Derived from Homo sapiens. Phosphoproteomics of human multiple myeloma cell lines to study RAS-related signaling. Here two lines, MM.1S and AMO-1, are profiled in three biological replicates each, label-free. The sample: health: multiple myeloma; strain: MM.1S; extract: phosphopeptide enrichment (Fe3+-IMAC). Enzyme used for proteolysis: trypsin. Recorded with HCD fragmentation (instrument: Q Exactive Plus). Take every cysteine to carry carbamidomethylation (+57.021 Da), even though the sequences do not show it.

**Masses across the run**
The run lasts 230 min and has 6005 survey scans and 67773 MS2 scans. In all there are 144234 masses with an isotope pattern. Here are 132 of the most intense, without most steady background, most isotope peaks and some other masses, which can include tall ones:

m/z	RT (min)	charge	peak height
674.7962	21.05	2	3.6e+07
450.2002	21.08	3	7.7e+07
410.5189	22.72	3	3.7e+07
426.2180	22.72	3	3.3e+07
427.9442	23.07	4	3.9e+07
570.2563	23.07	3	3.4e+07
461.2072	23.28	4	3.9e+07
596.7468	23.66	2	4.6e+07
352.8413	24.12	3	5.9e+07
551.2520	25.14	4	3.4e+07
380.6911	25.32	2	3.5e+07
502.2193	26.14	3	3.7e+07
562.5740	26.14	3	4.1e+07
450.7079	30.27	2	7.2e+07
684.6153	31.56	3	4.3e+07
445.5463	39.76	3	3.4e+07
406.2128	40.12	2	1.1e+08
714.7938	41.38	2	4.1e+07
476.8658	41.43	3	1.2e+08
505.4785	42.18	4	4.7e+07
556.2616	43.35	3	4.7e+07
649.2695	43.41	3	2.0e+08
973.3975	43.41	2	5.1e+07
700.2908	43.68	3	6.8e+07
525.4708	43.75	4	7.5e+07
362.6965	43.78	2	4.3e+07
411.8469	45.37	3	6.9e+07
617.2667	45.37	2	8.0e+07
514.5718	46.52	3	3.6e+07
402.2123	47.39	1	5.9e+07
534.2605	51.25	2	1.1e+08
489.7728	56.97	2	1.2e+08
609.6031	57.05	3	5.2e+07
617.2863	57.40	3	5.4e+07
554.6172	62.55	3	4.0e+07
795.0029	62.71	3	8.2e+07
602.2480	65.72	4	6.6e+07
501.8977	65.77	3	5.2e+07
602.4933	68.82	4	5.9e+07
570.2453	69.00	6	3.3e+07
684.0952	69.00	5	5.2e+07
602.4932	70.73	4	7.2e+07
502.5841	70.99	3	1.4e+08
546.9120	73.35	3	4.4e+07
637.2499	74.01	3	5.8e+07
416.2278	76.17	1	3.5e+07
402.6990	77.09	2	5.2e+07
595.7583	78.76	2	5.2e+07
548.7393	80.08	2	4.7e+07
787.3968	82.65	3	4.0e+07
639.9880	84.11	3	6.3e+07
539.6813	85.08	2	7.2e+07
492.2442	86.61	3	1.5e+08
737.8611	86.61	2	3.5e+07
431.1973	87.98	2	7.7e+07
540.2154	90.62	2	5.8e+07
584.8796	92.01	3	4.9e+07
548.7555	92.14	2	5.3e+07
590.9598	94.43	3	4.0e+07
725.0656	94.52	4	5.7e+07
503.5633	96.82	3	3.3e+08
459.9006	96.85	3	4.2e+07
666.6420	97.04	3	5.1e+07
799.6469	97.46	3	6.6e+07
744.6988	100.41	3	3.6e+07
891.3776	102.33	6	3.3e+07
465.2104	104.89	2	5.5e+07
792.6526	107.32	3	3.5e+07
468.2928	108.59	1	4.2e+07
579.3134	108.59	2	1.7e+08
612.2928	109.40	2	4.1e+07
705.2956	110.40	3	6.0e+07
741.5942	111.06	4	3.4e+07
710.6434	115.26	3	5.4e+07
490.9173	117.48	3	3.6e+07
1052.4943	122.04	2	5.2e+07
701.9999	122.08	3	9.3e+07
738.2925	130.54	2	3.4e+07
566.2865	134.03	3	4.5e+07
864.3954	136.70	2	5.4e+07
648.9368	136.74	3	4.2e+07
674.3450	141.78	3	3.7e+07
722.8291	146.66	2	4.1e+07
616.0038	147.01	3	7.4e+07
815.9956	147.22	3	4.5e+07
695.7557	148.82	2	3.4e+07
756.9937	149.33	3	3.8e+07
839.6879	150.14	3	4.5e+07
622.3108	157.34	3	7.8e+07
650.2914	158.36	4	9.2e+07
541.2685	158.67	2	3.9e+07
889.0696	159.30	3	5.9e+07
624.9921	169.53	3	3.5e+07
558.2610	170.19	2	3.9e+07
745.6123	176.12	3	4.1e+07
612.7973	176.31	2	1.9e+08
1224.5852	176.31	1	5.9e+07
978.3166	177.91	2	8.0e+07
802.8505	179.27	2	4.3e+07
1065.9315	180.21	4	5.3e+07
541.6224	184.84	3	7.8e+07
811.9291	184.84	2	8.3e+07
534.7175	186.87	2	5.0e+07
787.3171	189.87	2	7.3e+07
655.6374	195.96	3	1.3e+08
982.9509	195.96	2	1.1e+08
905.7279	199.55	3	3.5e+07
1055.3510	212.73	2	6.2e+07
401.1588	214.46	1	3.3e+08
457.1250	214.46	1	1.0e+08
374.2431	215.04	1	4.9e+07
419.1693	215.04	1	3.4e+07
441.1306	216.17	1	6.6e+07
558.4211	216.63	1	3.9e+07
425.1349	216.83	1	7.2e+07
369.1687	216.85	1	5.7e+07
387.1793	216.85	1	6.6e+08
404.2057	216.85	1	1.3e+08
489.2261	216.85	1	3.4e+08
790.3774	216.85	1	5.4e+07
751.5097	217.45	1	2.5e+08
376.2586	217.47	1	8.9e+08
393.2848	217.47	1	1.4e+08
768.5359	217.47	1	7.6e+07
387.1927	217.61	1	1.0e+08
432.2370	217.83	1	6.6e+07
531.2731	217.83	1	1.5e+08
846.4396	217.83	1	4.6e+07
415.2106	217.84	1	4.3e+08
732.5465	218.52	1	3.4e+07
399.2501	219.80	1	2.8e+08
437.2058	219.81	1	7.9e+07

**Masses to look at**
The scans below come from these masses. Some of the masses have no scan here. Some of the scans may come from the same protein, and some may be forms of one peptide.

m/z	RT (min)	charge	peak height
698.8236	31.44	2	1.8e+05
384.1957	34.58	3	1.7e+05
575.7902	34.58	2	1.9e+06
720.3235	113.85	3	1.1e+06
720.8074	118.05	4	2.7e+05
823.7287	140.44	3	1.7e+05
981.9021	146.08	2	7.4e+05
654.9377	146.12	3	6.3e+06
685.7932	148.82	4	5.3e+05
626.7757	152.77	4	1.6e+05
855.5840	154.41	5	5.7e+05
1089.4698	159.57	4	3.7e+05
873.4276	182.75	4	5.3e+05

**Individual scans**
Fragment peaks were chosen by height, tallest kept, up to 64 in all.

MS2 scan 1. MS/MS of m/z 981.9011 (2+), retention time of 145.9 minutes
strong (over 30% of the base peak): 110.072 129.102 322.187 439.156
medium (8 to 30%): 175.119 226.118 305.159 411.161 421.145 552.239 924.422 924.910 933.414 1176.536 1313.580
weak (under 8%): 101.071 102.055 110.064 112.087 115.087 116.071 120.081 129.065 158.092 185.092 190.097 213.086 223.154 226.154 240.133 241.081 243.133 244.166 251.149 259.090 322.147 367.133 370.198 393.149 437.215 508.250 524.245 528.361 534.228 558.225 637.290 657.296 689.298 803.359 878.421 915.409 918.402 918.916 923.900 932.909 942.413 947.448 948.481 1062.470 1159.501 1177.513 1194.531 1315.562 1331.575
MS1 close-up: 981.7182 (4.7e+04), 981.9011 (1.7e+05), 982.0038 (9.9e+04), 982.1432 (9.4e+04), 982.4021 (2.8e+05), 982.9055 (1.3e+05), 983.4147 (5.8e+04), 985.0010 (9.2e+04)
Ion assignments:
mz,ion
175.119,y1 +R
322.187,y2 +F
437.215,y3 +D
508.250,y4 +A
637.290,y5 +E
439.156,b4
552.239,b5 +L
689.298,b6 +H
158.092,y1-NH3
305.159,y2-NH3
947.448,y8-H3PO4
1313.580,y11-H3PO4
657.296,y11-H3PO4++
421.145,b4-H2O
534.228,b5-H2O
558.225,b10-H3PO4++
102.055,a1
411.161,a4
524.245,a5
932.909,p-H3PO4++
223.154,internal HL-CO
243.133,internal IE
251.149,internal HL
367.133,internal HND
101.071,imm Q
110.072,imm H
112.087,imm R-NH3
120.081,imm F
933.414,p-H3PO4++ M+1
Top candidate: [Acetyl]-SGDHLHNDS[Phospho]QIEADFR
Estimated confidence: 99%
Protein: DNA topoisomerase 1 (TOP1, P11387)

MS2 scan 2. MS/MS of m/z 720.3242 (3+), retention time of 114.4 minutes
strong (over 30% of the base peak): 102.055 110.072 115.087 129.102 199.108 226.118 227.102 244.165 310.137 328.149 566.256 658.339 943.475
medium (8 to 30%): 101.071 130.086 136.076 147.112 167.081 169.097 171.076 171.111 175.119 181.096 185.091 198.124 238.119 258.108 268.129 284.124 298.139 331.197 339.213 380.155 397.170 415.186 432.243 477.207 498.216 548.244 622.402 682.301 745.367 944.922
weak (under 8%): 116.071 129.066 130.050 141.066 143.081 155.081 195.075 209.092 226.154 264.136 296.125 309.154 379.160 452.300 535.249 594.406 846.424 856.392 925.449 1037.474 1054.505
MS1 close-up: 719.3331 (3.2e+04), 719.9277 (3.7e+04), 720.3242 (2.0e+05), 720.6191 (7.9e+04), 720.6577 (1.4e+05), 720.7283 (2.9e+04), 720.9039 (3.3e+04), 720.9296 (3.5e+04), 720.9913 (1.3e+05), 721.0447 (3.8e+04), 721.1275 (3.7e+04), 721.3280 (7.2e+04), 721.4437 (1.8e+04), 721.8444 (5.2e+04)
Ion assignments:
mz,ion
147.112,y1 +K
244.165,y2 +P
331.197,y3 +S
432.243,y4 +T
658.339,y6 +PE
745.367,y7 +S
846.424,y8 +T
943.475,y9 +P
258.108,b3 +EGA
129.102,y1-H2O
130.086,y1-NH3
226.154,y2-H2O
925.449,y9-H2O
1054.505,y10-NH3
566.256,b7-H3PO4
102.055,a1
298.139,internal APE
310.137,internal PET-H2O
328.149,internal PET
101.071,imm Q
Top candidate: EGAAS[Phospho]PAPETPQPTSPETSPK
Estimated confidence: 80%
Other contenders: EGAASPAPET[Phospho]PQPTSPETSPK (confidence 15%)
The doubt is over which residue is modified.
Protein: Coiled-coil domain-containing protein 9 (CCDC9, Q9Y3X0)

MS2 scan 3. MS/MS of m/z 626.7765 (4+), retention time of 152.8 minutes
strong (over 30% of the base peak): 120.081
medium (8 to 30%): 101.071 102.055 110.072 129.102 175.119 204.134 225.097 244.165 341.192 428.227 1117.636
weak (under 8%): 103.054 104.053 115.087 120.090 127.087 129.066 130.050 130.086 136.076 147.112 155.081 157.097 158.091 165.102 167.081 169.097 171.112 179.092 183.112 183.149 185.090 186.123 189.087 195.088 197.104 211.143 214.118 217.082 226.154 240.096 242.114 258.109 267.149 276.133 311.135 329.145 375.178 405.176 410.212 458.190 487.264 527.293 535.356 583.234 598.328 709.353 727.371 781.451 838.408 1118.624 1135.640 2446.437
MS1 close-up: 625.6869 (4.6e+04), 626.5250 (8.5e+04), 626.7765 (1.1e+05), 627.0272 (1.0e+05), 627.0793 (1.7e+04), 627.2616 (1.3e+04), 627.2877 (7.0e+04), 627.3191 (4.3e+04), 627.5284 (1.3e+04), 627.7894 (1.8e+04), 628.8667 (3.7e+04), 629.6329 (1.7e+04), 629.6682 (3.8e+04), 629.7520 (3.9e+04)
Ion assignments:
mz,ion
147.112,y1 +K
204.134,y2 +G
341.192,y3 +H
428.227,y4 +S
527.293,y5 +V
598.328,y6 +A
727.371,y7 +E
214.118,b2 +VN
129.102,y1-H2O
130.086,y1-NH3
410.212,y4-H2O
838.408,y8-NH3
186.123,a2
127.087,internal PG-CO
155.081,internal PG
171.112,internal AV
189.087,internal SE-CO
195.088,internal HG
197.104,internal SH-CO
217.082,internal SE
225.097,internal SH
240.096,internal QE-H2O
242.114,internal PGS
258.109,internal QE
276.133,internal FQ
311.135,internal QEA-H2O
329.145,internal QEA
405.176,internal FQE
458.190,internal PGSSE
101.071,imm Q
102.055,imm E
110.072,imm H
120.081,imm F
Top candidate: VNSN[Deamidated]GKES[Phospho]PGSSEFFQEAVSHGK via the M+1 peak
Estimated confidence: 80%
Protein: Mesoderm induction early response protein 1 (MIER1, Q8N108), if the peptide is right

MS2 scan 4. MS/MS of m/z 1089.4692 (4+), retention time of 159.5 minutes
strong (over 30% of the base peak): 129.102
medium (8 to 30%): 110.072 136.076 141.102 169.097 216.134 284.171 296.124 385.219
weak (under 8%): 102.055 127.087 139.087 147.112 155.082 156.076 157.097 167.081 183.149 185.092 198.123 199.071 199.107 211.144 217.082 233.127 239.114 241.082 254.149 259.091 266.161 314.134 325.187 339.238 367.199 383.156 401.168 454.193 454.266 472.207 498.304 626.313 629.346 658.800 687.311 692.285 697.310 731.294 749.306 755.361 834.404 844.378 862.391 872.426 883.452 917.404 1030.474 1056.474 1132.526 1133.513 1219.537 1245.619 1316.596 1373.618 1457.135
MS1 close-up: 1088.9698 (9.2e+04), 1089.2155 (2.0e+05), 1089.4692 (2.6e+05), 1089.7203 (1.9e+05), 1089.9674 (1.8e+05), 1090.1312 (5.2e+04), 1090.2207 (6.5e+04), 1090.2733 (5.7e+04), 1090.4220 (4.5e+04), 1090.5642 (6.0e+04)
Ion assignments:
mz,ion
147.112,y1 +K
284.171,y2 +H
385.219,y3 +T
498.304,y4 +L
629.346,y5 +M
872.426,y7 +NE
216.134,b2 +SK
157.097,b3++ +P
1132.526,b12
1245.619,b13 +I
129.102,y1-H2O
266.161,y2-H2O
1056.474,y9-H3PO4
1219.537,y10-H3PO4
1316.596,y11-H3PO4
658.800,y11-H3PO4++
1373.618,y12-H3PO4
687.311,y12-H3PO4++
198.123,b2-H2O
199.107,b2-NH3
367.199,b4-NH3
296.124,internal PSE-H2O
314.134,internal PSE
339.238,internal PLK
401.168,internal PSES
454.266,internal PLKD
472.207,internal PSESA
626.313,internal PLKDGD
102.055,imm E
110.072,imm H
136.076,imm Y
Top candidate: SKPAPSESAGYGIPLKDGDEKT[Phospho]DEEAEGPYS[Phospho]DNEMLTHK via the M+2 peak
Estimated confidence: 80%
Protein: Receptor expression-enhancing protein 3 (REEP3, Q6NUK4), if the peptide is right

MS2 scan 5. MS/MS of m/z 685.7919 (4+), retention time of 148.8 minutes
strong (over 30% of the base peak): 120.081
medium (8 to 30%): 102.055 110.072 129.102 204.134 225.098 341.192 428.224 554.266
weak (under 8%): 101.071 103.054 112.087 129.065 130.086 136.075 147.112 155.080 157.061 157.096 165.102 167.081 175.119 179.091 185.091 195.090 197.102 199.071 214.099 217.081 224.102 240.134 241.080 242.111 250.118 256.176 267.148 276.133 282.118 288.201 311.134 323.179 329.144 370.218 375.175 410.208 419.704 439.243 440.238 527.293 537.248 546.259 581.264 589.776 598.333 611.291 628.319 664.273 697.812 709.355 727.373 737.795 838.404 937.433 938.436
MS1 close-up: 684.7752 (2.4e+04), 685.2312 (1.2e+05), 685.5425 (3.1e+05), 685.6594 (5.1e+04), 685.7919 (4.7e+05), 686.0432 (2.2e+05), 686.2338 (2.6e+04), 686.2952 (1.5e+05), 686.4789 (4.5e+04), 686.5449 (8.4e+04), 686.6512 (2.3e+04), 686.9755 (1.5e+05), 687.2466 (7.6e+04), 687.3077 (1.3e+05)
Ion assignments:
mz,ion
147.112,y1 +K
204.134,y2 +G
341.192,y3 +H
428.224,y4 +S
527.293,y5 +V
598.333,y6 +A
727.373,y7 +E
256.176,b2 +RV
370.218,b3 +N
129.102,y1-H2O
130.086,y1-NH3
709.355,y7-H2O
838.404,y8-NH3
419.704,y8-NH3++
120.081,b2-NH3++
439.243,b4-H2O
554.266,b5-H2O
611.291,b6-H2O
155.080,internal PG
197.102,internal SH-CO
199.071,internal SE-H2O
217.081,internal SE
225.098,internal SH
276.133,internal FQ
282.118,internal SHG
311.134,internal QEA-H2O
329.144,internal QEA
101.071,imm Q
102.055,imm E
110.072,imm H
112.087,imm R-NH3
Top candidate: RVNSN[Deamidated]GKES[Phospho]PGS[Phospho]SEFFQEAVSHGK via the M+1 peak
Estimated confidence: 40%
Other contenders: RVNSNGKES[Phospho]PGS[Phospho]SEFFQ[Deamidated]EAVSHGK via the M+1 peak (confidence 25%); RVNSNGKES[Phospho]PGSS[Phospho]EFFQEAVSHGK via the M+2 peak (confidence 10%); RVNSNGKES[Phospho]PGS[Phospho]SEFFQEAVSHGK via the M+2 peak (confidence 10%)
Protein: Mesoderm induction early response protein 1 (MIER1, Q8N108)

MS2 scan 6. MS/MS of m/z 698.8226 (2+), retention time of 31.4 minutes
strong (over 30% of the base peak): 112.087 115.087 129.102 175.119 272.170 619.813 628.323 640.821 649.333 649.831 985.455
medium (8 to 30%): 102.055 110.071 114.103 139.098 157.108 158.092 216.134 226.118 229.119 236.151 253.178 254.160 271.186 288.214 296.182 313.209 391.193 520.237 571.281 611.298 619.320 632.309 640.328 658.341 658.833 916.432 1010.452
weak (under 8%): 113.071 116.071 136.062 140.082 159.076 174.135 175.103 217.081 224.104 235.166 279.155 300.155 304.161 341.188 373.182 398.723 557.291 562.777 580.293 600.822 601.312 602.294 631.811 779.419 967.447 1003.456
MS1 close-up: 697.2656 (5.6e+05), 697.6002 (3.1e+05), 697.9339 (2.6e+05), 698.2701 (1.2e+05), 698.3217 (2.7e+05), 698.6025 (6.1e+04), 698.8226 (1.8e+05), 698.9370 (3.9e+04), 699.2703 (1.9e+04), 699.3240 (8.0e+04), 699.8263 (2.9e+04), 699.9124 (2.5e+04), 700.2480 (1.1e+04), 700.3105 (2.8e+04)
Ion assignments:
mz,ion
175.119,y1 +R
304.161,y2 +E
391.193,y3 +S
520.237,y4 +E
916.432,y8
313.209,b2 +RR
157.108,y1-H2O
158.092,y1-NH3
373.182,y3-H2O
985.455,y9-H3PO4
571.281,y10-H3PO4++
296.182,b2-NH3
649.333,p-H3PO4++
102.055,imm E
112.087,imm R-NH3
649.831,p-H3PO4++ M+1
Top candidate: RRS[Phospho]GPLEESER via the M+1 peak
Estimated confidence: 95%
Other contenders: RRSGPLEES[Phospho]ER via the M+1 peak (confidence 5%)
The doubt is over which residue is modified.
Protein: Coiled-coil domain-containing protein 9 (CCDC9, Q9Y3X0)

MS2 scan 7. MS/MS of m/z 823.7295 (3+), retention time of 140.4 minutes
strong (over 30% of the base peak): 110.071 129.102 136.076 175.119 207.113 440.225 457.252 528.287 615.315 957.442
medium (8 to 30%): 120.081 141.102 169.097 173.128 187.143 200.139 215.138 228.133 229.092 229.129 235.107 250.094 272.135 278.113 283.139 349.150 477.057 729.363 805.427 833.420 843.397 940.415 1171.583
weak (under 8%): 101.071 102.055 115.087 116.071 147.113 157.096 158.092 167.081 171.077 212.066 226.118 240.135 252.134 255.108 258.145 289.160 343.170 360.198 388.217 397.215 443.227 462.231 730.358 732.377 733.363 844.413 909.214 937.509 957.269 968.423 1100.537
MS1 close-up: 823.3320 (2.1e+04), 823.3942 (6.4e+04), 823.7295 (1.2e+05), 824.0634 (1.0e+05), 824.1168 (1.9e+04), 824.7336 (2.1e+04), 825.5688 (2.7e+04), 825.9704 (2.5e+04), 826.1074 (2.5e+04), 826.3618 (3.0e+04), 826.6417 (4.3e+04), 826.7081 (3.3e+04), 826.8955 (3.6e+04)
Ion assignments:
mz,ion
175.119,y1 +R
289.160,y2 +N
360.198,y3 +A
457.252,y4 +P
229.129,y4++
528.287,y5 +A
615.315,y6 +S
729.363,y7 +N
843.397,y8 +N
957.442,y9 +N
1171.583,y11 +TL
235.107,b2 +AY
349.150,b3 +N
462.231,b4 +L
732.377,b6 +NR
833.420,b7 +T
158.092,y1-NH3
272.135,y2-NH3
343.170,y3-NH3
440.225,y4-NH3
940.415,y9-NH3
1100.537,b10-H3PO4
207.113,a2
805.427,a7
141.102,internal AP-CO
169.097,internal AP
187.143,internal TL-CO
200.139,internal NL-CO
215.138,internal TL
228.133,internal NL
229.092,internal NN
240.135,internal APA
278.113,internal YN
283.139,internal PAN
443.227,internal TLNN
136.076,imm Y
Top candidate: AYNLNRTPS[Phospho]TVTLNNNSAPANR via the M+1 peak
Estimated confidence: 65%
Other contenders: AYNLNRTPST[Phospho]VTLNNNSAPANR via the M+1 peak (confidence 25%); AYNLNRT[Phospho]PSTVTLNNNSAPANR via the M+1 peak (confidence 5%)
The doubt is over which residue is modified.
Protein: Kinase D-interacting substrate of 220 kDa (KIDINS220, Q9ULH0)

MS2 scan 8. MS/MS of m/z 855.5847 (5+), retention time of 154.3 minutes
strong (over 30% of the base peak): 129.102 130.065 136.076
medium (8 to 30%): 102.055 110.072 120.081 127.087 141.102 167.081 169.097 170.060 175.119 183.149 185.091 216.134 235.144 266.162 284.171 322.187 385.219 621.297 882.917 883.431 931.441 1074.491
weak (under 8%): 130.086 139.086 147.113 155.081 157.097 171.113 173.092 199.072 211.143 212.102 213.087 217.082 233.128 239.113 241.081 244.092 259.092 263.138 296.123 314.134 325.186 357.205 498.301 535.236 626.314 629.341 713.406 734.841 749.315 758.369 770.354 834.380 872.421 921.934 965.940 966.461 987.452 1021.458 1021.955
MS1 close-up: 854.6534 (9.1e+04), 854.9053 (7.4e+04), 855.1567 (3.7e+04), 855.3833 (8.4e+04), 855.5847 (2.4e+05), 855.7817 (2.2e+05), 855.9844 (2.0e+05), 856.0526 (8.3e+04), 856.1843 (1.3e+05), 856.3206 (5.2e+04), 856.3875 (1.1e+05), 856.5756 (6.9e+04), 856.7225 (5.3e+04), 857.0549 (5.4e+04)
Ion assignments:
mz,ion
147.113,y1 +K
284.171,y2 +H
385.219,y3 +T
498.301,y4 +L
629.341,y5 +M
872.421,y7 +NE
987.452,y8 +D
1074.491,y9 +S
216.134,b2 +SK
157.097,b3++ +P
770.354,b22+++
129.102,y1-H2O
130.086,y1-NH3
266.162,y2-H2O
296.123,internal PSE-H2O
314.134,internal PSE
626.314,internal PLKDGD
102.055,imm E
110.072,imm H
136.076,imm Y
Top candidate: SKPAPSES[Phospho]AGYGIPLKDGDEKTDEEAEGPYSDNEMLTHK via the M+1 peak
Estimated confidence: 25%
Other contenders: SKPAPS[Phospho]ESAGYGIPLKDGDEKTDEEAEGPYSDNEMLTHK via the M+1 peak (confidence 20%); SKPAPSESAGY[Phospho]GIPLKDGDEKTDEEAEGPYSDNEMLTHK via the M+1 peak (confidence 15%); SKPAPSESAGYGIPLKDGDEKT[Phospho]DEEAEGPYSDNEMLTHK via the M+1 peak (confidence 15%)
The doubt is over which residue is modified.
Protein: Receptor expression-enhancing protein 3 (REEP3, Q6NUK4), if the peptide is right

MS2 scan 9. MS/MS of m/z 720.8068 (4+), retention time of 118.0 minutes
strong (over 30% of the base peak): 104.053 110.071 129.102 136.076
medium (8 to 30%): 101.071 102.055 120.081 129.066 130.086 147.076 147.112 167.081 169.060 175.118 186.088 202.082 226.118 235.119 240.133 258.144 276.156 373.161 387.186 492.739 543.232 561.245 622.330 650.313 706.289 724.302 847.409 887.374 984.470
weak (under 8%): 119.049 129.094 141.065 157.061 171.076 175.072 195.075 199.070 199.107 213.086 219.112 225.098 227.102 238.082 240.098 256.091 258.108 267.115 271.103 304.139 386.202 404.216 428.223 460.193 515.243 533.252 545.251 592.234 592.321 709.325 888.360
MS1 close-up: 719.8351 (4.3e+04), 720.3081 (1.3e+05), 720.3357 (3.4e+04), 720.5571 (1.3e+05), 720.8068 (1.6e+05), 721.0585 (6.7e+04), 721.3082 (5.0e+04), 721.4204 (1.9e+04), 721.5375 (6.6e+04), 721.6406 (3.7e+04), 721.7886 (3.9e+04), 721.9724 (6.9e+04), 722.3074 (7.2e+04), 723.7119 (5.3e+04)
Ion assignments:
mz,ion
147.112,y1 +K
276.156,y2 +E
404.216,y3 +Q
533.252,y4 +E
847.409,y7 +SNL
984.470,y8 +H
492.739,y8++
129.102,y1-H2O
130.086,y1-NH3
258.144,y2-H2O
386.202,y3-H2O
387.186,y3-NH3
515.243,y4-H2O
157.061,b2-H3PO4
147.076,internal SS-CO
175.072,internal SS
186.088,internal GQ
202.082,internal SN
225.098,internal HS
235.119,internal PH
240.098,internal EQ-H2O
258.108,internal EQ
101.071,imm Q
102.055,imm E
104.053,imm M
110.071,imm H
136.076,imm Y
Top candidate: SS[Phospho]PHSTYYMGQSSSGGSIHSNLEQEK via the M+2 peak
Estimated confidence: 20%
Other contenders: SSPHS[Phospho]TYYMGQSSSGGSIHSNLEQEK via the M+2 peak (confidence 15%); SSPHST[Phospho]YYMGQSSSGGSIHSNLEQEK via the M+2 peak (confidence 10%); SSPHSTYYMGQSS[Phospho]SGGSIHSNLEQEK via the M+2 peak (confidence 10%)
The doubt is over which residue is modified.
Protein: Kinase D-interacting substrate of 220 kDa (KIDINS220, Q9ULH0), if the peptide is right

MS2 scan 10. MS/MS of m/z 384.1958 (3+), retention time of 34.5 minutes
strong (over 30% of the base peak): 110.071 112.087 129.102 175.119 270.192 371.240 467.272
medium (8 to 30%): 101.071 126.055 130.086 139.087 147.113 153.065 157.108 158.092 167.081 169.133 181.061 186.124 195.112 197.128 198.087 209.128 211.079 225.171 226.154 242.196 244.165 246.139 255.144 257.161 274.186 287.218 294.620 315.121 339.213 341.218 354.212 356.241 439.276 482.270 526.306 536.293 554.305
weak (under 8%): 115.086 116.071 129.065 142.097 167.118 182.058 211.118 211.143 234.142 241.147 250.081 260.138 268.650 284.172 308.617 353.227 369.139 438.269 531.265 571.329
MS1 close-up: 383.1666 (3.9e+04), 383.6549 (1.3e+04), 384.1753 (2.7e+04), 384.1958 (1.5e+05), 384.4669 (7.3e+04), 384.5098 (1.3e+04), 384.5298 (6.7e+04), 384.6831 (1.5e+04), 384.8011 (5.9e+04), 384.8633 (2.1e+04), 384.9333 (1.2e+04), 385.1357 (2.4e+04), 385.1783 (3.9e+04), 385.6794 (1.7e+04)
Ion assignments:
mz,ion
175.119,y1 +R
274.186,y2 +V
371.240,y3 +P
186.124,y3++
270.192,b2 +RI
157.108,y1-H2O
158.092,y1-NH3
257.161,y2-NH3
353.227,y3-H2O
354.212,y3-NH3
482.270,y4-NH3
339.213,b3-H3PO4
467.272,b4-H3PO4
234.142,b4-H3PO4++
554.305,b5-H3PO4
242.196,a2
169.133,internal PV-CO
197.128,internal PV
101.071,imm Q
112.087,imm R-NH3
Top candidate: RIS[Phospho]QSQPVR
Estimated confidence: 90%
Other contenders: RISQS[Phospho]QPVR (confidence 5%)
The doubt is over which residue is modified.
Protein: E3 ubiquitin-protein ligase UBR5 (UBR5, O95071)

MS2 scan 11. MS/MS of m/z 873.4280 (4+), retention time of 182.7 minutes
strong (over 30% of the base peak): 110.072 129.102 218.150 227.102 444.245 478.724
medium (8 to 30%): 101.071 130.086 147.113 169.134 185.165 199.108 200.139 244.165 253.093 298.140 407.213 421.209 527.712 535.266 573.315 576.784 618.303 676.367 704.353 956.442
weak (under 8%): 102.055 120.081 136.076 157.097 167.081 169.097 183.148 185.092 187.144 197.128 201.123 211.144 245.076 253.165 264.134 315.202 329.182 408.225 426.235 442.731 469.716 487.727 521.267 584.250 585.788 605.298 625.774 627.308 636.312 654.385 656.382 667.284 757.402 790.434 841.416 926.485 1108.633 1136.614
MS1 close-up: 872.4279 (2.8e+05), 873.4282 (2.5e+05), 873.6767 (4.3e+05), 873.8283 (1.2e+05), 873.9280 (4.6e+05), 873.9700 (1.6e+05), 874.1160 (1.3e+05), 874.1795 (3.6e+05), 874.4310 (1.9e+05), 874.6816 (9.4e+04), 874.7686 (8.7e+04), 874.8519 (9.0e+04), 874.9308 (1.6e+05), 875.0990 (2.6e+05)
Ion assignments:
mz,ion
147.113,y1 +K
218.150,y2 +A
444.245,y4 +PE
654.385,y6 +PL
790.434,y14++
527.712,b8++
584.250,b9++ +L
129.102,y1-H2O
130.086,y1-NH3
200.139,y2-H2O
201.123,y2-NH3
329.182,y3-H2O
426.235,y4-H2O
253.165,b2-NH3
573.315,b5-H3PO4
704.353,b6-H3PO4
841.416,b7-H3PO4
421.209,b7-H3PO4++
956.442,b8-H3PO4
478.724,b8-H3PO4++
535.266,b9-H3PO4++
585.788,b10-H3PO4++
625.774,b10-H2O++
636.312,b11-H3PO4++
157.097,internal VG
169.134,internal PV-CO
183.148,internal PL-CO
197.128,internal PV
199.108,internal EP-CO
211.144,internal PL
227.102,internal EP
245.076,internal DE
253.093,internal HD
298.140,internal PEA
101.071,imm Q
102.055,imm E
110.072,imm H
120.081,imm F
136.076,imm Y
Top candidate: LRSFS[Phospho]MHDLTTIQGDEPVGQRPYQPLPEAK
Estimated confidence: 65%
Other contenders: LRS[Phospho]FSMHDLTTIQGDEPVGQRPYQPLPEAK (confidence 20%)
The doubt is over which residue is modified.
Protein: Receptor expression-enhancing protein 3 (REEP3, Q6NUK4)

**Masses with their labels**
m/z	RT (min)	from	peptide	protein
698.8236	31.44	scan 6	RRS[Phospho]GPLEESER via the M+1 peak (site uncertain)	CCDC9
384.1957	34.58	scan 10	RIS[Phospho]QSQPVR (site uncertain)	UBR5
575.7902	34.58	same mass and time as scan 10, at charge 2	RIS[Phospho]QSQPVR (site uncertain)	UBR5
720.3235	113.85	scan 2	EGAAS[Phospho]PAPETPQPTSPETSPK (site uncertain)	CCDC9
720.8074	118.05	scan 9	SS[Phospho]PHSTYYMGQSSSGGSIHSNLEQEK via the M+2 peak (only a guess)	KIDINS220, if the peptide is right
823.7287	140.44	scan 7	AYNLNRTPS[Phospho]TVTLNNNSAPANR via the M+1 peak (site uncertain)	KIDINS220
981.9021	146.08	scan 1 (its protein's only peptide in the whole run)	[Acetyl]-SGDHLHNDS[Phospho]QIEADFR	TOP1 (rests on one peptide)
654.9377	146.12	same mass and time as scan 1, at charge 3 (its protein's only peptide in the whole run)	[Acetyl]-SGDHLHNDS[Phospho]QIEADFR	TOP1 (rests on one peptide)
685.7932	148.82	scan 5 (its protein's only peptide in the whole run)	RVNSN[Deamidated]GKES[Phospho]PGS[Phospho]SEFFQEAVSHGK via the M+1 peak (modification uncertain)	MIER1 (rests on one peptide)
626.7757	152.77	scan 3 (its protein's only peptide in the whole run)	VNSN[Deamidated]GKES[Phospho]PGSSEFFQEAVSHGK via the M+1 peak (uncertain)	MIER1, if the peptide is right (rests on one peptide)
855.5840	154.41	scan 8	SKPAPSES[Phospho]AGYGIPLKDGDEKTDEEAEGPYSDNEMLTHK via the M+1 peak (only a guess)	REEP3, if the peptide is right
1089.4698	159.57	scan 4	SKPAPSESAGYGIPLKDGDEKT[Phospho]DEEAEGPYS[Phospho]DNEMLTHK via the M+2 peak (uncertain)	REEP3, if the peptide is right
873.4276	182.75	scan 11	LRSFS[Phospho]MHDLTTIQGDEPVGQRPYQPLPEAK (site uncertain)	REEP3

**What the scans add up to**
- Scans 2 and 6: 2 peptides of Coiled-coil domain-containing protein 9 (CCDC9, Q9Y3X0). These scans cover residues 200-210 and 372-392 of its 531 residues.